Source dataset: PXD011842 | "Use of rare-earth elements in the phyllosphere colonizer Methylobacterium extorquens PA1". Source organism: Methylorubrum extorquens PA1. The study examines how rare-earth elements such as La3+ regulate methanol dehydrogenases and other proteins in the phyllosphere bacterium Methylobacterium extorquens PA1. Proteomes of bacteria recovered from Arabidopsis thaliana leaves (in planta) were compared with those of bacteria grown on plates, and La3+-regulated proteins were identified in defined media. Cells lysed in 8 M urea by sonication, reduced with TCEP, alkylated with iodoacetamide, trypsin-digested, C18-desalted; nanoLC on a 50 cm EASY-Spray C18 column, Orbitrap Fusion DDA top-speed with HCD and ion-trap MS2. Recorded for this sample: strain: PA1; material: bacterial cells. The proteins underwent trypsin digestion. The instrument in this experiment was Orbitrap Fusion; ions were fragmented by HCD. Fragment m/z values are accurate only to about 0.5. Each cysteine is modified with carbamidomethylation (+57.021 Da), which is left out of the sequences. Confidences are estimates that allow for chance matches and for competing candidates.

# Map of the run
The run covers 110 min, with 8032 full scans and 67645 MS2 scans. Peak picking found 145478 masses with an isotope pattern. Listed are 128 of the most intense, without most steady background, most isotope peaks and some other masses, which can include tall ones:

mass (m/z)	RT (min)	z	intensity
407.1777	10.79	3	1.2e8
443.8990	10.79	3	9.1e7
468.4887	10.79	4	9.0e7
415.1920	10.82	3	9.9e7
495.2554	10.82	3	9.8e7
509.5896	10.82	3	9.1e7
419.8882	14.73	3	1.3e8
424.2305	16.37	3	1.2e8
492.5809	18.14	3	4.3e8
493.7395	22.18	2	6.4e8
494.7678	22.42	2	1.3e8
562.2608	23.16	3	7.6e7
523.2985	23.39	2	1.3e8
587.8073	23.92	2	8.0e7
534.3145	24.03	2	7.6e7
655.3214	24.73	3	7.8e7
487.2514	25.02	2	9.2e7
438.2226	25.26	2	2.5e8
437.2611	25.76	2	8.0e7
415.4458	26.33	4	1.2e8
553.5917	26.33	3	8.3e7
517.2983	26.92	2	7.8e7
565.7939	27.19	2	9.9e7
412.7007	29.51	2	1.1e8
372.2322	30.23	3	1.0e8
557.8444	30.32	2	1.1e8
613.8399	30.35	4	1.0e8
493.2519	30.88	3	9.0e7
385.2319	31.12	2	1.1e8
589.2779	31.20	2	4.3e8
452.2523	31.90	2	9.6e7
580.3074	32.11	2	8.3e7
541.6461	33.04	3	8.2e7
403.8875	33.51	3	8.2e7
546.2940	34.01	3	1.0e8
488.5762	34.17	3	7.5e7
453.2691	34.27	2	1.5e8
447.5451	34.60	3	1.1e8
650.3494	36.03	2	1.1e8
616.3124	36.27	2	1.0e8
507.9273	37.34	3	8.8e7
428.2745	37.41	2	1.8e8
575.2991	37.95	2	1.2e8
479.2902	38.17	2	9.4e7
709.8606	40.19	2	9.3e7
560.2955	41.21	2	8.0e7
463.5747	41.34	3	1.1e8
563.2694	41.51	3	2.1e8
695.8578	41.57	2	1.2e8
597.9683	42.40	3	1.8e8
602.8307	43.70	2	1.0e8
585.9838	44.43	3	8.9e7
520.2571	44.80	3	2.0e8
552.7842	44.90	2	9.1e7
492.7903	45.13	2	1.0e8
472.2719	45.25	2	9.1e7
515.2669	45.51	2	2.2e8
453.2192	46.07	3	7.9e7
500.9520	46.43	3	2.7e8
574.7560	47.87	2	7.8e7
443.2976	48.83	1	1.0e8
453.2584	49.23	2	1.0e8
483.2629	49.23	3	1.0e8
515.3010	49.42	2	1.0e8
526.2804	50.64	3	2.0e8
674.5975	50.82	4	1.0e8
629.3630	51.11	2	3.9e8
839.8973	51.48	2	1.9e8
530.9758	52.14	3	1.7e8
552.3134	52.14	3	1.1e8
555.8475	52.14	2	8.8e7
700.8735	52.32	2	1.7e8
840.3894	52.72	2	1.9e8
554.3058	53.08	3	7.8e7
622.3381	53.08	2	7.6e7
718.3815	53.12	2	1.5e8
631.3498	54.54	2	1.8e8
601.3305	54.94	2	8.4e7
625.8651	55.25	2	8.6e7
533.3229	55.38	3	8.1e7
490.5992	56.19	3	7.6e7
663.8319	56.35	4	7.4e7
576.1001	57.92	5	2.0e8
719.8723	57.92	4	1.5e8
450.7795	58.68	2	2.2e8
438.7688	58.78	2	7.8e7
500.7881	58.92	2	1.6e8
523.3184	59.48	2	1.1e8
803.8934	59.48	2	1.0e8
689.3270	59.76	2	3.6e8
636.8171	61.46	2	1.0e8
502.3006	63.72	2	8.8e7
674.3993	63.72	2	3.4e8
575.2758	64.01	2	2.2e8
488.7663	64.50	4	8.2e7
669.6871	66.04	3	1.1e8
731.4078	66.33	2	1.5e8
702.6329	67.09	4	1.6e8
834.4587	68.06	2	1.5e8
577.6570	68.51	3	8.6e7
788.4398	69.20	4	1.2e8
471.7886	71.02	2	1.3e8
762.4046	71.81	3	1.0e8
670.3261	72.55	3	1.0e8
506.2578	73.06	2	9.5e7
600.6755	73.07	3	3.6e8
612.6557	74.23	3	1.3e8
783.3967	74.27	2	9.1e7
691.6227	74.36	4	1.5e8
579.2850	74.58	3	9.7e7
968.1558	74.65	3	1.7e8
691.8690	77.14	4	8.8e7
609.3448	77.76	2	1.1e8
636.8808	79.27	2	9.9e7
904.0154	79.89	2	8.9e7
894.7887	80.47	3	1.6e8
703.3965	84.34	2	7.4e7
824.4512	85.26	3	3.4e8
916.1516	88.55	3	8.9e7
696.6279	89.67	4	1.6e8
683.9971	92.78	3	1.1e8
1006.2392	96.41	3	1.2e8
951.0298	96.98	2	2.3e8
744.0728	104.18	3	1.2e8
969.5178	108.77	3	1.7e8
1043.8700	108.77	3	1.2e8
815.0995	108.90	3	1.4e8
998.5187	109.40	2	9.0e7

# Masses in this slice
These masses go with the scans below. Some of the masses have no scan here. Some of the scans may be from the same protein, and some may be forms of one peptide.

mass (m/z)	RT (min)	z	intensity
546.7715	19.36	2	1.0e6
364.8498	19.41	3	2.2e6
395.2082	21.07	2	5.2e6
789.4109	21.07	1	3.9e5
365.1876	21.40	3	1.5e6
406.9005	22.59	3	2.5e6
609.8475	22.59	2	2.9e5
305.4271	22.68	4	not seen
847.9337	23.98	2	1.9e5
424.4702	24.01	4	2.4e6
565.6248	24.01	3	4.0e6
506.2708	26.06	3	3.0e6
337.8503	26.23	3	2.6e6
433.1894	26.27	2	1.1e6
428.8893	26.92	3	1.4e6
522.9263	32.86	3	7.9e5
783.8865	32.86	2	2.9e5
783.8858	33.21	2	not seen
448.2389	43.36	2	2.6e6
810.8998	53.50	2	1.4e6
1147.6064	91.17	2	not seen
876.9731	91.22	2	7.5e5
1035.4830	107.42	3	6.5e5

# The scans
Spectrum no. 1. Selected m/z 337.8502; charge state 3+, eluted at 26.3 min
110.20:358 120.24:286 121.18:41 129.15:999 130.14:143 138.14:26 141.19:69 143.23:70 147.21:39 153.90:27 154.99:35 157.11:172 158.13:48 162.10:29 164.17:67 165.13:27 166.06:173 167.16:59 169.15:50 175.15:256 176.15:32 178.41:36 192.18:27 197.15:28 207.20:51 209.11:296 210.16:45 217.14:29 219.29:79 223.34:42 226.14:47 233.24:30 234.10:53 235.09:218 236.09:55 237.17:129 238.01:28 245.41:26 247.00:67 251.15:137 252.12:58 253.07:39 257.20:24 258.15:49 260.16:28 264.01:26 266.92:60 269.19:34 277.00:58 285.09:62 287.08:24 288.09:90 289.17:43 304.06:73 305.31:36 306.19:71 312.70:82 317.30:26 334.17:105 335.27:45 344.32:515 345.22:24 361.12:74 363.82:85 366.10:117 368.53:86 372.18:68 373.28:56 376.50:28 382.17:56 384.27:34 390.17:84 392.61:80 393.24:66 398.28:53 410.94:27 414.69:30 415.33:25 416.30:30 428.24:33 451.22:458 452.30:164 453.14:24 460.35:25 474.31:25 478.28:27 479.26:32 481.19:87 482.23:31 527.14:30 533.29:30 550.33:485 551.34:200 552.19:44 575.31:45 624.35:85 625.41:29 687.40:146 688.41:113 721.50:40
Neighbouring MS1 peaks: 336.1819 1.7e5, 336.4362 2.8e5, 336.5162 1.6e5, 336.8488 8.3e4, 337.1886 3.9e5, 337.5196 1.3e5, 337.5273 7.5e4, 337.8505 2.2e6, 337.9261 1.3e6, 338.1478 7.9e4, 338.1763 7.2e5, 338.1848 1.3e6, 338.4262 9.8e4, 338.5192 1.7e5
Fragment annotation: {"110.20": "imm(H)", "120.24": "imm(F)", "129.15": "a2+", "157.11": "b2+", "175.15": "y1+", "344.32": "y5++", "451.22": "y3+", "452.30": "y3+ isotope", "550.33": "y4+", "551.34": "y4+ isotope", "687.40": "y5+"}
Hits:
- GVAPHVFER (near certain)

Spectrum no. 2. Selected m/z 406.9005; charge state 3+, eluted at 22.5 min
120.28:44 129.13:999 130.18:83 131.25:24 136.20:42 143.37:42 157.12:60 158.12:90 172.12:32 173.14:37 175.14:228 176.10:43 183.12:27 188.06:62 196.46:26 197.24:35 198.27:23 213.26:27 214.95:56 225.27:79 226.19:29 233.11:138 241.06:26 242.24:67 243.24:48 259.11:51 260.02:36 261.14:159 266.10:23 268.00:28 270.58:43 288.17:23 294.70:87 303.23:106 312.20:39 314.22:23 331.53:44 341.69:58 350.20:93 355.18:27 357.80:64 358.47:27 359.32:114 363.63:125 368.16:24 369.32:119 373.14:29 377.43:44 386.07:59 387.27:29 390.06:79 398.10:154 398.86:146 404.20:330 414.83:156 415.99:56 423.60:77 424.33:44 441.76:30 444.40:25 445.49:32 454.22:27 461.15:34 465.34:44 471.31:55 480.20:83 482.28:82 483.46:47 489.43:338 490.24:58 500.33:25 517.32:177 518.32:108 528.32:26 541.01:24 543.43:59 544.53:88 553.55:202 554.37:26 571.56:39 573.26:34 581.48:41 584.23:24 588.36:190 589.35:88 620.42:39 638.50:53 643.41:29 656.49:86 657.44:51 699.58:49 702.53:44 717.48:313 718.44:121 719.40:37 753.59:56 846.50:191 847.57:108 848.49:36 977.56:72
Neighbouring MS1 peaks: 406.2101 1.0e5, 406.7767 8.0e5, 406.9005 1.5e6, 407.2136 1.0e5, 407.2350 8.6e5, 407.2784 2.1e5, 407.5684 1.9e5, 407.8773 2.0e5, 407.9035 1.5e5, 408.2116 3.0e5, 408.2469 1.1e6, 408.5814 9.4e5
Fragment annotation: {"157.12": "y1-H2O+", "158.12": "y1-NH3+", "175.14": "y1+", "242.24": "b2+", "294.70": "y5++", "303.23": "y2+", "350.20": "y6-H2O++", "359.32": "y6++", "369.32": "y9+++", "373.14": "b3+", "404.20": "y3+", "414.83": "y7-H2O++", "489.43": "y8++", "517.32": "y4+", "544.53": "y9-H2O++", "553.55": "y9++", "588.36": "y5+", "589.35": "y5+ isotope", "717.48": "y6+", "718.44": "y6+ isotope", "846.50": "y7+", "847.57": "y7+ isotope", "977.56": "y8+"}
Hits:
- LKMEEALTKR (near certain)

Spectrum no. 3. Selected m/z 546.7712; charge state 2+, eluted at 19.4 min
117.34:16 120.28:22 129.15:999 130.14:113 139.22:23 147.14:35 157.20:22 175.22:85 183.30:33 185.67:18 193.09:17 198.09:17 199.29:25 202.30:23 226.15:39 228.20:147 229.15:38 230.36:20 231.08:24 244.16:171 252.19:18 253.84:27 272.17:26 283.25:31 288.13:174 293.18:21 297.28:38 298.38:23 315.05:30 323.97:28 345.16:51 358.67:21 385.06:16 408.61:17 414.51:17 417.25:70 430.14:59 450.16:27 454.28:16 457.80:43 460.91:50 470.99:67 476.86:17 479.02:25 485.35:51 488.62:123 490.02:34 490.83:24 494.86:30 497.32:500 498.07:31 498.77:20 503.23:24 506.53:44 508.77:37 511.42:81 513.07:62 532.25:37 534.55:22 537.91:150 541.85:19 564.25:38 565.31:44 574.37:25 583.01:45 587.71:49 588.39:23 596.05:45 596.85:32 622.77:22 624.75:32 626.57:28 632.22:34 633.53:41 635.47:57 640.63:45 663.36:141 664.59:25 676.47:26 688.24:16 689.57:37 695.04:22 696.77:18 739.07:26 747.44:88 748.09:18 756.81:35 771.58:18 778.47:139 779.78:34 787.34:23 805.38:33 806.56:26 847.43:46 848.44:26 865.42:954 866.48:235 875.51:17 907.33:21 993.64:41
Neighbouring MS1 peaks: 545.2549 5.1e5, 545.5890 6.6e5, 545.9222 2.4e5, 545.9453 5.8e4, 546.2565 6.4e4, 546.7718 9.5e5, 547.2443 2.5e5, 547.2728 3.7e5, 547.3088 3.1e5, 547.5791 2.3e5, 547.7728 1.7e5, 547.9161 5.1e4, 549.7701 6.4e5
Fragment annotation: {"175.22": "y1+", "228.20": "b2+", "288.13": "y2+", "297.28": "b3-H2O+", "417.25": "y3+", "497.32": "y8++", "532.25": "y4+", "537.91": "precursor-H2O++", "663.36": "y5+", "676.47": "b6+", "778.47": "y6+", "787.34": "b7-H2O+", "805.38": "b7+", "847.43": "y7-H2O+", "865.42": "y7+", "866.48": "y7+ isotope"}
Hits:
- VKSDMDELR (near certain)

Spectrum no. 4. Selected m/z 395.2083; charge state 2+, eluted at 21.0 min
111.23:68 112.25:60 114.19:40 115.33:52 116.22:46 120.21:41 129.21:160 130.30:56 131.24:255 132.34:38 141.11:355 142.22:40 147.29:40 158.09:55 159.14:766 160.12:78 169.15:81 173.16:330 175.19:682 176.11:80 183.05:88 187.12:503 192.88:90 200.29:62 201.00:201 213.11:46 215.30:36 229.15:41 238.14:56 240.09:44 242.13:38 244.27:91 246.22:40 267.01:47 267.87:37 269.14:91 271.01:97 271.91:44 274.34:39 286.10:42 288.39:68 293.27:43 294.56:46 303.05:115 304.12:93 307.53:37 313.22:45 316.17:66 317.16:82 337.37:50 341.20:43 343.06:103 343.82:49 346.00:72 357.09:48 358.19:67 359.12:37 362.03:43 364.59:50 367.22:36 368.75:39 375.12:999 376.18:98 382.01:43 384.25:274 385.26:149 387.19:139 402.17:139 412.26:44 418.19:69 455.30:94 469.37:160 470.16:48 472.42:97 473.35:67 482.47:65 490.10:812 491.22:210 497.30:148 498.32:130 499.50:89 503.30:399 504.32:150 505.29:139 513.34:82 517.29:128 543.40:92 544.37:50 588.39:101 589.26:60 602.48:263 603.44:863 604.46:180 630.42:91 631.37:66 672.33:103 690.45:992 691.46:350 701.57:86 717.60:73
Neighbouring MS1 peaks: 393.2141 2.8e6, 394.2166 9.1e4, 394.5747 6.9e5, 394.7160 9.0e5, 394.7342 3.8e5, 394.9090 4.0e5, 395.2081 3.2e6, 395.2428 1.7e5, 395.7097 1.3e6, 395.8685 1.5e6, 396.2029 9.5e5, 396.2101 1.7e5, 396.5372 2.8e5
Fragment annotation: {"159.14": "a2+", "169.15": "b2-H2O+", "175.19": "y1+", "187.12": "b2+", "375.12": "y3+", "376.18": "y3+ isotope", "490.10": "y4+", "491.22": "y4+ isotope", "603.44": "y5+", "604.46": "y5+ isotope", "672.33": "y6-H2O+", "690.45": "y6+", "691.46": "y6+ isotope"}
Hits:
- VSLDAER (near certain)

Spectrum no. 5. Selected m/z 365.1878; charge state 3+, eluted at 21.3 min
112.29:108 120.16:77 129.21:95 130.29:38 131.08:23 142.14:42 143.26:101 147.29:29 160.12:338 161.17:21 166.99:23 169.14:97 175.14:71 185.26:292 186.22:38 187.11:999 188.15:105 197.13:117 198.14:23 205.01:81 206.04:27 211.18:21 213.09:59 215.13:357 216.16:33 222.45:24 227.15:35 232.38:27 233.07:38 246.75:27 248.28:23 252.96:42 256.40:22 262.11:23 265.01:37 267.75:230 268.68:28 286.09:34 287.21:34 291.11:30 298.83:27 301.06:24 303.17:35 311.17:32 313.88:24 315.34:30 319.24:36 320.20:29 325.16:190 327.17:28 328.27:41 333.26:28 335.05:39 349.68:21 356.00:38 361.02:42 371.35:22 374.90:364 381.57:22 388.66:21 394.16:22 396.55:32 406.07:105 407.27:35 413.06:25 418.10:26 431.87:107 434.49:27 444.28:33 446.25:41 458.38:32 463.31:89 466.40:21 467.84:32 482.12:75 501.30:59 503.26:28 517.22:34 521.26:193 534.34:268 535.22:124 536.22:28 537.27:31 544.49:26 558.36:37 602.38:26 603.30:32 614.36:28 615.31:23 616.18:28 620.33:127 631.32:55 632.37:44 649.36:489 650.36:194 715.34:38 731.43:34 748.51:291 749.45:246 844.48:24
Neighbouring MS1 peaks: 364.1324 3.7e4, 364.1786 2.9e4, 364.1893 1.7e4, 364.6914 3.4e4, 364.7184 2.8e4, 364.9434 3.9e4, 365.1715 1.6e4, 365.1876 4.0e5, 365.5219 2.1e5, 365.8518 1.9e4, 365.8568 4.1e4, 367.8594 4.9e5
Fragment annotation: {"129.21": "y1-H2O+", "205.01": "a2+", "215.13": "b2-H2O+", "233.07": "b2+", "267.75": "y4++", "303.17": "y2+", "325.16": "y5++", "374.90": "y6++", "463.31": "y3+", "534.34": "y4+", "535.22": "y4+ isotope", "649.36": "y5+", "650.36": "y5+ isotope", "748.51": "y6+"}
Hits:
- MTIVDACRK (near certain)

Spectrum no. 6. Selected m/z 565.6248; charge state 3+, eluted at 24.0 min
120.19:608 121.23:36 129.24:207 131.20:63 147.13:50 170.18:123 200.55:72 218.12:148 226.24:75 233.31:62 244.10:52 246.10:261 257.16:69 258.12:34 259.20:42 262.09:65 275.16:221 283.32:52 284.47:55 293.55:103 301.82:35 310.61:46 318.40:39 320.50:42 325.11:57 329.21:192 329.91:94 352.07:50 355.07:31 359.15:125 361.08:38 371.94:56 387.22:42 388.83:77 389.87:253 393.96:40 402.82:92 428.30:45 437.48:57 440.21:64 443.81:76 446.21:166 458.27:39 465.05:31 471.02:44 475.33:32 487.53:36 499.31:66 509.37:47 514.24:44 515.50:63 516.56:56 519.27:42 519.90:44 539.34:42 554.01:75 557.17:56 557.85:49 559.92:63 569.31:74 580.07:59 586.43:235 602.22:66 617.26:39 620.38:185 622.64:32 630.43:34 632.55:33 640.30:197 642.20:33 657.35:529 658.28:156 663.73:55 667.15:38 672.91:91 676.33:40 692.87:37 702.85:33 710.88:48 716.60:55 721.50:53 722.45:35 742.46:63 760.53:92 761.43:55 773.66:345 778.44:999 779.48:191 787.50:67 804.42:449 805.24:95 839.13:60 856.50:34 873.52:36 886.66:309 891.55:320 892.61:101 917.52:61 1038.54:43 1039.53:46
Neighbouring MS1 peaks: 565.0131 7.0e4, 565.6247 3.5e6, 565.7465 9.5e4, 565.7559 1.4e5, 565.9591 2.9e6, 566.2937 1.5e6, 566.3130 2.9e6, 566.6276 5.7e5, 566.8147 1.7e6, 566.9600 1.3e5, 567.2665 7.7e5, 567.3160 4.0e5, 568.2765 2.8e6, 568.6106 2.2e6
Fragment annotation: {"120.19": "imm(F)", "147.13": "y1+", "275.16": "y2+", "293.55": "b5++", "329.21": "b6++", "359.15": "a3+", "387.22": "b3+", "389.87": "y7++", "402.82": "b7++", "440.21": "b4-H2O+", "446.21": "y8++", "458.27": "b4+", "519.27": "y4+", "519.90": "y9++", "569.31": "b5-NH3+", "586.43": "b5+", "620.38": "y5+", "640.30": "b6-NH3+", "657.35": "b6+", "658.28": "b6+ isotope", "721.50": "y6+", "778.44": "y7+", "779.48": "y7+ isotope", "804.42": "b7+", "805.24": "b7+ isotope", "891.55": "y8+", "892.61": "y8+ isotope", "917.52": "b8+", "1038.54": "y9+"}
Hits:
- KEEAQAFLGTTEDKK (near certain)

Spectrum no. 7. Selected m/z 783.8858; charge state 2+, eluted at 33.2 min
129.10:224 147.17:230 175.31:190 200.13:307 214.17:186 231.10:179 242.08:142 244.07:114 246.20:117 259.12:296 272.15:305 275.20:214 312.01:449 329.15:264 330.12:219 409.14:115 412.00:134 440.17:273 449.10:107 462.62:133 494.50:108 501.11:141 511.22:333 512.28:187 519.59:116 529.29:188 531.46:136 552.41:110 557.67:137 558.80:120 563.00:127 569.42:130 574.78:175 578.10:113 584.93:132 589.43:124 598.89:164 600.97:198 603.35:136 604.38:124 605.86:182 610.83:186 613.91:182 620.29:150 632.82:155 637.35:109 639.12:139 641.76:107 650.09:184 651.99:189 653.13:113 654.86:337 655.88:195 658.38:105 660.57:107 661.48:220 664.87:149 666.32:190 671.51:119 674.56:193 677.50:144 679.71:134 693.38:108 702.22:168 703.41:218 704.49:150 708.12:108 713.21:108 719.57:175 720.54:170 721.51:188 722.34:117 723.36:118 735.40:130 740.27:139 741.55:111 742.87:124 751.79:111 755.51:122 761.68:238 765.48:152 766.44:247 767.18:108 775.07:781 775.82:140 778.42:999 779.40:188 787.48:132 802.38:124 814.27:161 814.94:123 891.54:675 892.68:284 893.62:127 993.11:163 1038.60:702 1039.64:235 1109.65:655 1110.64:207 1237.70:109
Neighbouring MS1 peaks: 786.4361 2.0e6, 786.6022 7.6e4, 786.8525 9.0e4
Against scan 6, the neutral mass is about 128.10 Da lighter. Recurring here: scan 6's y1+, y2+, y5+, y6+, y7+, y8+ and y9+. Shifted by that mass: scan 6's b3+ to 259.12 (b2+ here), b4+ to 330.12 (b3+ here), b6+ to 529.29 (b5+ here).
Fragment annotation: {"129.10": "y1-H2O+", "147.17": "y1+", "231.10": "a2+", "259.12": "b2+", "275.20": "y2+", "312.01": "b3-H2O+", "330.12": "b3+", "440.17": "b4-H2O+", "511.22": "b5-H2O+", "529.29": "b5+", "603.35": "y5-NH3+", "620.29": "y5+", "654.86": "y12++", "658.38": "b6-H2O+", "703.41": "y6-H2O+", "719.57": "y13++", "721.51": "y6+", "775.07": "precursor-H2O++", "778.42": "y7+", "779.40": "y7+ isotope", "891.54": "y8+", "892.68": "y8+ isotope", "1038.60": "y9+", "1039.64": "y9+ isotope", "1109.65": "y10+", "1110.64": "y10+ isotope", "1237.70": "y11+"}
Hits:
- EEAQAFLGTTEDKK (near certain)

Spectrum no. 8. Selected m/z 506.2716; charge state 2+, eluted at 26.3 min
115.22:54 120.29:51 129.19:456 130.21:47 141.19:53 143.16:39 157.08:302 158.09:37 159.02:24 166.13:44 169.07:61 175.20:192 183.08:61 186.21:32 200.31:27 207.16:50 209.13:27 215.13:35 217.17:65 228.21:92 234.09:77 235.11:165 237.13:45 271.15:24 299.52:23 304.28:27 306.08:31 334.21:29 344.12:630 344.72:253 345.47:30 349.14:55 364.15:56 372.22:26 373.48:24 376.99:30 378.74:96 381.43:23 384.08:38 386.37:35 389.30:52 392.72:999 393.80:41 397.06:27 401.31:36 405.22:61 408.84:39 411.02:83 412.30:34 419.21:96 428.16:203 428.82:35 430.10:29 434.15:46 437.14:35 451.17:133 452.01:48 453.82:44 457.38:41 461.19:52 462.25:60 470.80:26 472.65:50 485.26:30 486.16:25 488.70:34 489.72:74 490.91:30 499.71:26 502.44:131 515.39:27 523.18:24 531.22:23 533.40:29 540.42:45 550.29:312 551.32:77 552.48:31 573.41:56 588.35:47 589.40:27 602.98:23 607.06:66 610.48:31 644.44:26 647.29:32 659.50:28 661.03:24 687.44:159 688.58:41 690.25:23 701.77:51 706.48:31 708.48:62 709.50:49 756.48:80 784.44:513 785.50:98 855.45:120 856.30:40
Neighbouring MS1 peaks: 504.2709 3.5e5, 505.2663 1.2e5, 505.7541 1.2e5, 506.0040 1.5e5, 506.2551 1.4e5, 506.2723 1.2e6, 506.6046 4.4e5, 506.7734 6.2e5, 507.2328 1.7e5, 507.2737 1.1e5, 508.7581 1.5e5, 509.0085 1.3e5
Same neutral mass as scan 1, in a different charge state and at about the same time. Shared peaks include scan 1's b2+, y1+, y3+, y4+, y5+ and y5++.
Fragment annotation: {"129.19": "a2+", "157.08": "b2+", "175.20": "y1+", "228.21": "b3+", "344.12": "y5++", "392.72": "y6++", "419.21": "b8++ or y7-H2O++", "428.16": "y7++", "451.17": "y3+", "452.01": "y3+ isotope", "462.25": "b5+", "550.29": "y4+", "551.32": "y4+ isotope", "687.44": "y5+", "688.58": "y5+ isotope", "708.48": "b7+", "784.44": "y6+", "785.50": "y6+ isotope", "855.45": "y7+", "856.30": "y7+ isotope"}
Hits:
- GVAPHVFER (near certain)

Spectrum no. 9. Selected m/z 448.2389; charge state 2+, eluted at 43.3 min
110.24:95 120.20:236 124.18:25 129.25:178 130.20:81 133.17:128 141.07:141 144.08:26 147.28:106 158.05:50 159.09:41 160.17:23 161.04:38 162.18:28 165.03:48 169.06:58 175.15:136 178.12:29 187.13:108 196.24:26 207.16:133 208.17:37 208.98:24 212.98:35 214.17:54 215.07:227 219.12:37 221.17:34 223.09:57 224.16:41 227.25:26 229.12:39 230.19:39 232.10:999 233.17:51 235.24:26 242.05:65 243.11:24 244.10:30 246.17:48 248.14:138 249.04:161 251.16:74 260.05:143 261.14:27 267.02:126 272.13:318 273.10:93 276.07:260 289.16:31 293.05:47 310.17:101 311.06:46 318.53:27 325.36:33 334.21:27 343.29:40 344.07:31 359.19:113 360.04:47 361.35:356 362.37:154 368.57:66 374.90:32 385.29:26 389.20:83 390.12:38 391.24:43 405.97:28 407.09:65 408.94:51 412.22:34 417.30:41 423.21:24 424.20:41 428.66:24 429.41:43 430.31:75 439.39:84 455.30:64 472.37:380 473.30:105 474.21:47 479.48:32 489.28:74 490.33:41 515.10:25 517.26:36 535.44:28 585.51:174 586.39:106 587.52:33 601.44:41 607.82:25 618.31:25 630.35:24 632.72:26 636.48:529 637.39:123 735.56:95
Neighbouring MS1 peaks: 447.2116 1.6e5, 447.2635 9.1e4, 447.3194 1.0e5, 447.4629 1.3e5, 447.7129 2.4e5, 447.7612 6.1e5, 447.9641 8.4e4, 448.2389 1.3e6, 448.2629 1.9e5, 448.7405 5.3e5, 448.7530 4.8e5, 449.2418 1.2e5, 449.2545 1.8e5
Fragment annotation: {"120.20": "imm(F)", "129.25": "y1-H2O+", "133.17": "a1+", "147.28": "y1+", "232.10": "a2+", "248.14": "y2+", "260.05": "b2+", "361.35": "y3+", "389.20": "b3-H2O+", "439.39": "precursor-H2O++", "472.37": "y4-NH3+", "473.30": "y4-NH3+ isotope", "517.26": "b4-H2O+", "535.44": "b4+", "630.35": "b5-H2O+", "636.48": "y5+", "637.39": "y5+ isotope", "735.56": "y6+"}
Hits:
- CVFQLTK (near certain)

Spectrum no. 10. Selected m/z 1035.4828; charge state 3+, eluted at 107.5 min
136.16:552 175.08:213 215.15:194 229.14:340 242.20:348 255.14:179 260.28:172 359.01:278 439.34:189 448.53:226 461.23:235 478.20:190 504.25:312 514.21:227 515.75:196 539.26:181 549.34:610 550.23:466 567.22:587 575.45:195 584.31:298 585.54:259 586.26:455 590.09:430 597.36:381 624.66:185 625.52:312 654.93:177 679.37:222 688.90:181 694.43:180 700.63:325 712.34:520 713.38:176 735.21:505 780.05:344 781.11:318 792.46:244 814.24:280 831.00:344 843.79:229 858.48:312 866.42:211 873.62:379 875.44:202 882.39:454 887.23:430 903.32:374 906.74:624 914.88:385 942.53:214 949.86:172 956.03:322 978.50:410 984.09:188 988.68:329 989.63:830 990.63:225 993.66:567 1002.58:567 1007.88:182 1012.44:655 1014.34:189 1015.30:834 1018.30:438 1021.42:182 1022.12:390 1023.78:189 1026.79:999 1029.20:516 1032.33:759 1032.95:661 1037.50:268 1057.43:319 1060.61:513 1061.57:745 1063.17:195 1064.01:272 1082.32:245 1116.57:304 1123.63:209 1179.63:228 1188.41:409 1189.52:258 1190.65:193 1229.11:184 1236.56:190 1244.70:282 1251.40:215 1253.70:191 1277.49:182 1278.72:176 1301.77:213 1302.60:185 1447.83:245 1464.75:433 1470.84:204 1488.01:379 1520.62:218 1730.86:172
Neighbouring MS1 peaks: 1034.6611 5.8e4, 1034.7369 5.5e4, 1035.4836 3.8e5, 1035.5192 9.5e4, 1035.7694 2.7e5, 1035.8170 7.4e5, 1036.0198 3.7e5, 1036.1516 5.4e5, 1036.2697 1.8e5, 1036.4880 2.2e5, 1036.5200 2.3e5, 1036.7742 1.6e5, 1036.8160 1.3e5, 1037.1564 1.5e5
Fragment annotation: {"136.16": "imm(Y)", "175.08": "y1+", "461.23": "y4-NH3+", "478.20": "y4+", "549.34": "y5+", "584.31": "b5+", "694.43": "y6-H2O+", "712.34": "y6+", "713.38": "y6+ isotope", "875.44": "y7+", "989.63": "y8+", "990.63": "y8+ isotope", "1060.61": "y9+", "1179.63": "y20++", "1188.41": "y10+", "1189.52": "y10+ isotope", "1301.77": "y11+", "1302.60": "y11+ isotope", "1464.75": "y12+"}
Hits:
- LNENLYDDYAGMIQYLQANYYATTTR (near certain)

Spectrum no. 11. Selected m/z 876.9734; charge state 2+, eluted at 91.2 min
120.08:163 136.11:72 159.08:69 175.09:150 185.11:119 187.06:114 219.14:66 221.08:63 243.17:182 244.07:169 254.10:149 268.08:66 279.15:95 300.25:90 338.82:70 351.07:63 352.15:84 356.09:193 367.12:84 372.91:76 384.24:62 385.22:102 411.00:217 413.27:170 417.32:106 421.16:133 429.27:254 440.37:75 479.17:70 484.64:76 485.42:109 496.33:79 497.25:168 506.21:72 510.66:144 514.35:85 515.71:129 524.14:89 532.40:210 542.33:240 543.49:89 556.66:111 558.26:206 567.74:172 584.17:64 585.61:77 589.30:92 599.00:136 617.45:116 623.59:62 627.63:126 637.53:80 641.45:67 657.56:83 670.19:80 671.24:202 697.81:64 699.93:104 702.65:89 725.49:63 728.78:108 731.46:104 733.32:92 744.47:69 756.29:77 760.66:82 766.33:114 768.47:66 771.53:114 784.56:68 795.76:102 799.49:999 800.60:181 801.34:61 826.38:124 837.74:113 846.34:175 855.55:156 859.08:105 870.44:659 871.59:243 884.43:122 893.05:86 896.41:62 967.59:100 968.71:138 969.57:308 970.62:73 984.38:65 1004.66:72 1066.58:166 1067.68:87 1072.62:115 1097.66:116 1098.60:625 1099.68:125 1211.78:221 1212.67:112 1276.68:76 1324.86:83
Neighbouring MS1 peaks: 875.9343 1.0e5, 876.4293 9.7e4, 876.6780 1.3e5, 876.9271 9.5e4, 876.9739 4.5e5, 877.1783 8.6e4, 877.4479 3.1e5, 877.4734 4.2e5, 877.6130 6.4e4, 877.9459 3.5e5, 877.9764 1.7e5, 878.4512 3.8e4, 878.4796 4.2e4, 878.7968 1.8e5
Fragment annotation: {"159.08": "a2+", "175.09": "y1+", "187.06": "b2+", "300.25": "b3+", "417.32": "y3+", "429.27": "b4+", "485.42": "y9++", "514.35": "a5+ or y4-H2O+", "532.40": "y4+", "542.33": "b5+", "543.49": "b5+ isotope", "799.49": "y7+", "800.60": "y7+ isotope", "855.55": "a8+", "870.44": "y8+", "871.59": "y8+ isotope", "969.57": "y9+", "970.62": "y9+ isotope", "1098.60": "y10+", "1099.68": "y10+ isotope", "1211.78": "y11+", "1212.67": "y11+ isotope", "1324.86": "y12+"}
Hits:
- EGLELIEVAPGIDIER (near certain)

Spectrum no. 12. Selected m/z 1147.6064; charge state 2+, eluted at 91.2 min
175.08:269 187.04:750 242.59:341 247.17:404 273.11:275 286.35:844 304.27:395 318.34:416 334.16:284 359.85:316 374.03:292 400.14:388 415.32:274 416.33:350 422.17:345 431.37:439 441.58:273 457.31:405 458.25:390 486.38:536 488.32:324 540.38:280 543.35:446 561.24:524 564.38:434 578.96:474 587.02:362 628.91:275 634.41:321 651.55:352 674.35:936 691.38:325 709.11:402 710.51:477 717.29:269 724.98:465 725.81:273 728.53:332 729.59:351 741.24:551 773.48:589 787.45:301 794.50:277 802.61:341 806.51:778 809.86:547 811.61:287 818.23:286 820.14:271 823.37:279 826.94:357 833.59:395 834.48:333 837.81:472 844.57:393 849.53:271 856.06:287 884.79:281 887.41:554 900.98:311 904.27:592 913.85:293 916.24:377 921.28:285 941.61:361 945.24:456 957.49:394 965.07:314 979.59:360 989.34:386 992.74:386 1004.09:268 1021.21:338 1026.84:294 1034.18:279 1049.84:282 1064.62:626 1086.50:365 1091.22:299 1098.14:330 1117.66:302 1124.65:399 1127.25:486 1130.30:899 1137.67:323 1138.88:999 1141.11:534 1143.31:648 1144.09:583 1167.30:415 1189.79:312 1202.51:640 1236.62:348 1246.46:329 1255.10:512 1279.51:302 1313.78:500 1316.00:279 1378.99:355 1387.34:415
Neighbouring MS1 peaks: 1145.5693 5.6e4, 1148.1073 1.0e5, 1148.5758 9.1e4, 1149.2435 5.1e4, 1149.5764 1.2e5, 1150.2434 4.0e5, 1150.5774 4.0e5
Fragment annotation: {"187.04": "b2+", "286.35": "b3+", "374.03": "y3+", "415.32": "b4-H2O+", "431.37": "y4+", "543.35": "b6-H2O+", "561.24": "b6+", "628.91": "y12++", "674.35": "y6+", "773.48": "y7+", "844.57": "y8+", "957.49": "y9+", "1086.50": "y10+", "1138.88": "precursor-H2O++", "1313.78": "y13+"}
Hits:
- SVVFAGTFTAGGLEIAVQDGQVK (near certain)

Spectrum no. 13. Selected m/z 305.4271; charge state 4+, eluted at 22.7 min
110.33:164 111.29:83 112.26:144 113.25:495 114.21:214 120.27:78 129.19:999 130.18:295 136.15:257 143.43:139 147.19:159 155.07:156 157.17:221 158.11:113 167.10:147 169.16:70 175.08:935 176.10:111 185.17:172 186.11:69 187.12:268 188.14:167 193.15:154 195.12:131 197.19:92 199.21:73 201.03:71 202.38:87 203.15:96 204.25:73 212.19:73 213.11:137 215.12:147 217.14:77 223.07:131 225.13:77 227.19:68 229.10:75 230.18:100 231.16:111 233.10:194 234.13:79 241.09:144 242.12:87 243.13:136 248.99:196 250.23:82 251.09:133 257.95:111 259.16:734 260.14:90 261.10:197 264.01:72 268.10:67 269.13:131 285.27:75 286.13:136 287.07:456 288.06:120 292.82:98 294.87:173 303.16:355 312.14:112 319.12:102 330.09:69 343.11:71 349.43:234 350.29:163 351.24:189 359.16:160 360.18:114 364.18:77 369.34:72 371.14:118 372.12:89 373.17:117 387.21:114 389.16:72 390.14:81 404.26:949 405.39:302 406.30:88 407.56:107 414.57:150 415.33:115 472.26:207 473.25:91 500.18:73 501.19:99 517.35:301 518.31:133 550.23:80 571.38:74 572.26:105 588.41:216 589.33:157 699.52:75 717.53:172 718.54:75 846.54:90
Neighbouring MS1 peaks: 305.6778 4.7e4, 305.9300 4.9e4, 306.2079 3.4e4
Same neutral mass as scan 2, in a different charge state and at about the same time. The peaks in common include scan 2's y1+, y2+, y3+, y4+, y5+, y5++, y6++ and y7+.
Fragment annotation: {"175.08": "y1+", "187.12": "b3++", "225.13": "b2-NH3+", "259.16": "y4++", "285.27": "y2-H2O+", "294.87": "y5++", "303.16": "y2+", "359.16": "y6++", "373.17": "b3+", "387.21": "y3-NH3+", "404.26": "y3+", "405.39": "y3+ isotope", "517.35": "y4+", "518.31": "y4+ isotope", "571.38": "y5-NH3+", "588.41": "y5+", "846.54": "y7+"}
Hits:
- LKMEEALTKR (near certain)

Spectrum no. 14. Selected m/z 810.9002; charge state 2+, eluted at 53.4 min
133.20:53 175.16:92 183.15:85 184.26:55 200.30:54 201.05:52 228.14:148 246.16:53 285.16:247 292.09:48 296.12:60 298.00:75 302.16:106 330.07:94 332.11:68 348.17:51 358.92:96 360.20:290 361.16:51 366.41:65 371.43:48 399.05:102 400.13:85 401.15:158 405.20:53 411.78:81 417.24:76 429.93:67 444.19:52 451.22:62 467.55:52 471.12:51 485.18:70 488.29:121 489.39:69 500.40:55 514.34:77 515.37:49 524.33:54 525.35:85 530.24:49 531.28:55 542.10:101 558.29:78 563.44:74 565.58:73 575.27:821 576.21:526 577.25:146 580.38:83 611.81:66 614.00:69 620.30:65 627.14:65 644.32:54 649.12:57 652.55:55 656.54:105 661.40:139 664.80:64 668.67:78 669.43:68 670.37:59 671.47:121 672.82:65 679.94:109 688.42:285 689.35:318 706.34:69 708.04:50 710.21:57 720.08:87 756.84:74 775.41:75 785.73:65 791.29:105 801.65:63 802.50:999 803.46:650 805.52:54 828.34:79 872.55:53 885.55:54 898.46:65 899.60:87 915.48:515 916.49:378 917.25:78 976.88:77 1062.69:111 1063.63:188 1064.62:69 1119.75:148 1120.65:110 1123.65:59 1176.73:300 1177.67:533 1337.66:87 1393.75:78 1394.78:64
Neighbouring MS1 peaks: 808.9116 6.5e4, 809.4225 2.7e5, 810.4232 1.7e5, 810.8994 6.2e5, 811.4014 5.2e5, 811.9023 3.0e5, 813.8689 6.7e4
Fragment annotation: {"175.16": "y1+", "200.30": "a2+", "228.14": "b2+", "246.16": "y2+", "285.16": "b3+", "360.20": "y3+", "361.16": "y3+ isotope", "417.24": "a4+", "485.18": "b5-NH3+", "488.29": "y4+", "531.28": "a6+", "542.10": "b6-NH3+", "558.29": "y5-NH3+", "575.27": "y5+", "671.47": "y6-NH3+", "688.42": "y6+", "689.35": "b7-NH3+", "706.34": "b7+", "802.50": "y7+", "803.46": "y7+ isotope", "898.46": "y8-NH3+", "915.48": "y8+", "916.49": "y8+ isotope", "1062.69": "y9+", "1119.75": "y10+", "1120.65": "y10+ isotope", "1176.73": "y11+", "1393.75": "y13+", "1394.78": "y13+ isotope"}
Hits:
- LNGCGGFINISQNAR (near certain)

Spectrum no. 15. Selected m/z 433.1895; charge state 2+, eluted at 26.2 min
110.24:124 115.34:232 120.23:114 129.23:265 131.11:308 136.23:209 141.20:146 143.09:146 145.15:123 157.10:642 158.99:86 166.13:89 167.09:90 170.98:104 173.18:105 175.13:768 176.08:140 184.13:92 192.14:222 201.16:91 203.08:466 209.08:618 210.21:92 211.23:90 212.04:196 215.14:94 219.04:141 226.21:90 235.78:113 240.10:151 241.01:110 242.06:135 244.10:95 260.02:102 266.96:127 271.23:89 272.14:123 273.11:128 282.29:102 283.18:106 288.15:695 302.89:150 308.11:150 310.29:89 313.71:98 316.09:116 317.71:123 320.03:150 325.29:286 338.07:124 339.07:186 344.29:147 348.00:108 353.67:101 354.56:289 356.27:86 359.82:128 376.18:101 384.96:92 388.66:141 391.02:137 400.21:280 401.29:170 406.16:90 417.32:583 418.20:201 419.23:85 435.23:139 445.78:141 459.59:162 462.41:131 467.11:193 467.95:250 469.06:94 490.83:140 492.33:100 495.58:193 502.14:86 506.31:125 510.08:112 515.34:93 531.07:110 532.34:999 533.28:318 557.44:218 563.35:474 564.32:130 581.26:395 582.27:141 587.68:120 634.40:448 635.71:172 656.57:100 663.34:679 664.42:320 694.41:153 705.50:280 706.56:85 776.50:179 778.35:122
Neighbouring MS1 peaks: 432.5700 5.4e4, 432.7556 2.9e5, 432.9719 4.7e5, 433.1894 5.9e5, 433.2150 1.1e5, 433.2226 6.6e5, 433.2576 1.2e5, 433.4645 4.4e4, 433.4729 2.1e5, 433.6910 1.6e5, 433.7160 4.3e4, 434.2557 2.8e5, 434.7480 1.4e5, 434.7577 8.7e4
Relative to scan 3, the neutral mass is about 227.16 Da lighter. The peaks in common include scan 3's y2+, y3+, y4+, y5+ and y6+.
Fragment annotation: {"157.10": "y1-H2O+", "175.13": "y1+ or a2+", "203.08": "b2+", "271.23": "y2-NH3+", "288.15": "y2+", "316.09": "b3-H2O+", "400.21": "y3-NH3+", "417.32": "y3+", "418.20": "y3+ isotope", "532.34": "y4+", "533.28": "y4+ isotope", "663.34": "y5+", "664.42": "y5+ isotope", "778.35": "y6+"}
Hits:
- SDMDELR (near certain)

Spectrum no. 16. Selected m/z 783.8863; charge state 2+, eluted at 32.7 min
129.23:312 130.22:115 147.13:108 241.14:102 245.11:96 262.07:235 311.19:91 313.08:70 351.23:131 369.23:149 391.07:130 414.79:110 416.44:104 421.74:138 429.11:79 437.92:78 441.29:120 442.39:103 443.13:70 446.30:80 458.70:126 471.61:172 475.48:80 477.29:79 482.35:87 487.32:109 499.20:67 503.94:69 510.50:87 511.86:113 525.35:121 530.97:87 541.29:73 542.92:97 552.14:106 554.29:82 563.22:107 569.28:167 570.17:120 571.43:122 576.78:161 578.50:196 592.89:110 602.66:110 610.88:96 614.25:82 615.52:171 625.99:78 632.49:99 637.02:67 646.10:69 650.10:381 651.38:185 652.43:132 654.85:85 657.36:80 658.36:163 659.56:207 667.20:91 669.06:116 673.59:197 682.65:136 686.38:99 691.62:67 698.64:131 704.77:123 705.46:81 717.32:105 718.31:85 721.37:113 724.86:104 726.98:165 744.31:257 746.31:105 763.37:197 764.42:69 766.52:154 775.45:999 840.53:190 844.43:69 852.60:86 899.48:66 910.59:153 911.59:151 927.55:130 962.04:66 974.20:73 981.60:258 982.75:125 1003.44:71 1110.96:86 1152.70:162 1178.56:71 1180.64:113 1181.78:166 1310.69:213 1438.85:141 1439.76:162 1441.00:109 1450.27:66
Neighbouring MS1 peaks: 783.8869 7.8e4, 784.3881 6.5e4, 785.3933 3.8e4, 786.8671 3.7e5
Against scan 6, the neutral mass is about 128.09 Da lighter. Shared peaks include scan 6's b6+ and y1+. Shifted by that mass: scan 6's y4+ to 391.07 (y3+ here), y7+ to 650.10 (y6+ here), y8+ to 763.37 (y7+ here), y9+ to 910.59 (y8+ here).
Fragment annotation: {"129.23": "y1-H2O+", "147.13": "y1+", "241.14": "b2-NH3+", "245.11": "y2-NH3+", "262.07": "y2+", "369.23": "b3-H2O+", "391.07": "y3+", "441.29": "b4-NH3+", "569.28": "b5-NH3+", "650.10": "y6+", "657.36": "b6+", "746.31": "y7-NH3+", "763.37": "y7+", "764.42": "y7+ isotope", "899.48": "b8-H2O+", "910.59": "y8+", "981.60": "y9+", "982.75": "y9+ isotope", "1180.64": "y11+", "1438.85": "y13+"}
Hits:
- KEEAQAFLGTTEDK (near certain)

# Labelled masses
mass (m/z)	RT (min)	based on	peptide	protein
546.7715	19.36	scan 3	VKSDMDELR	Acyl CoA:acetate/3-ketoacid CoA transferase (A0A1P8QV87)
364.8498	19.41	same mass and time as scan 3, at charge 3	VKSDMDELR	Acyl CoA:acetate/3-ketoacid CoA transferase (A0A1P8QV87)
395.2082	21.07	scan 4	VSLDAER	Acyl CoA:acetate/3-ketoacid CoA transferase (A0A1P8QV87)
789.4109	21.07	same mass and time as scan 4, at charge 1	VSLDAER	Acyl CoA:acetate/3-ketoacid CoA transferase (A0A1P8QV87)
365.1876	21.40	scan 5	MTIVDACRK	Acyl CoA:acetate/3-ketoacid CoA transferase (A0A1P8QV87)
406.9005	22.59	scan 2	LKMEEALTKR	Acyl CoA:acetate/3-ketoacid CoA transferase (A0A1P8QV87)
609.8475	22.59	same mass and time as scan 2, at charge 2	LKMEEALTKR	Acyl CoA:acetate/3-ketoacid CoA transferase (A0A1P8QV87)
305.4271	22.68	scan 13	LKMEEALTKR	Acyl CoA:acetate/3-ketoacid CoA transferase (A0A1P8QV87)
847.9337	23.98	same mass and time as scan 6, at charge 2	KEEAQAFLGTTEDKK	Acyl CoA:acetate/3-ketoacid CoA transferase (A0A1P8QV87)
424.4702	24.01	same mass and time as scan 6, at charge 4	KEEAQAFLGTTEDKK	Acyl CoA:acetate/3-ketoacid CoA transferase (A0A1P8QV87)
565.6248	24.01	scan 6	KEEAQAFLGTTEDKK	Acyl CoA:acetate/3-ketoacid CoA transferase (A0A1P8QV87)
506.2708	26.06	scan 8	GVAPHVFER	Acyl CoA:acetate/3-ketoacid CoA transferase (A0A1P8QV87)
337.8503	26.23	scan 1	GVAPHVFER	Acyl CoA:acetate/3-ketoacid CoA transferase (A0A1P8QV87)
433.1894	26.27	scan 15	SDMDELR	Acyl CoA:acetate/3-ketoacid CoA transferase (A0A1P8QV87)
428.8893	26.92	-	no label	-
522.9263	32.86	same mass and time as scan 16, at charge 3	KEEAQAFLGTTEDK	Acyl CoA:acetate/3-ketoacid CoA transferase (A0A1P8QV87)
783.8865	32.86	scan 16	KEEAQAFLGTTEDK	Acyl CoA:acetate/3-ketoacid CoA transferase (A0A1P8QV87)
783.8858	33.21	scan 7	EEAQAFLGTTEDKK	Acyl CoA:acetate/3-ketoacid CoA transferase (A0A1P8QV87)
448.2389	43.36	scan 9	CVFQLTK	Acyl CoA:acetate/3-ketoacid CoA transferase (A0A1P8QV87)
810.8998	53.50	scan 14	LNGCGGFINISQNAR	Acyl CoA:acetate/3-ketoacid CoA transferase (A0A1P8QV87)
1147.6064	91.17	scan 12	SVVFAGTFTAGGLEIAVQDGQVK	Acyl CoA:acetate/3-ketoacid CoA transferase (A0A1P8QV87)
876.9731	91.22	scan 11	EGLELIEVAPGIDIER	Acyl CoA:acetate/3-ketoacid CoA transferase (A0A1P8QV87)
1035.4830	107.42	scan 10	LNENLYDDYAGMIQYLQANYYATTTR	Acyl CoA:acetate/3-ketoacid CoA transferase (A0A1P8QV87)

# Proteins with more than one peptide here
- Scans 1, 2, 3, 4, 5, 6, 7, 8, 9, 10, 11, 12, 13, 14, 15 and 16: 14 peptides of Acyl CoA:acetate/3-ketoacid CoA transferase (KEC54_11815, A0A1P8QV87, Methylorubrum extorquens). These scans cover residues 387-424, 462-484, 527-533, 547-564, 580-605 and 614-647 of its 660 residues.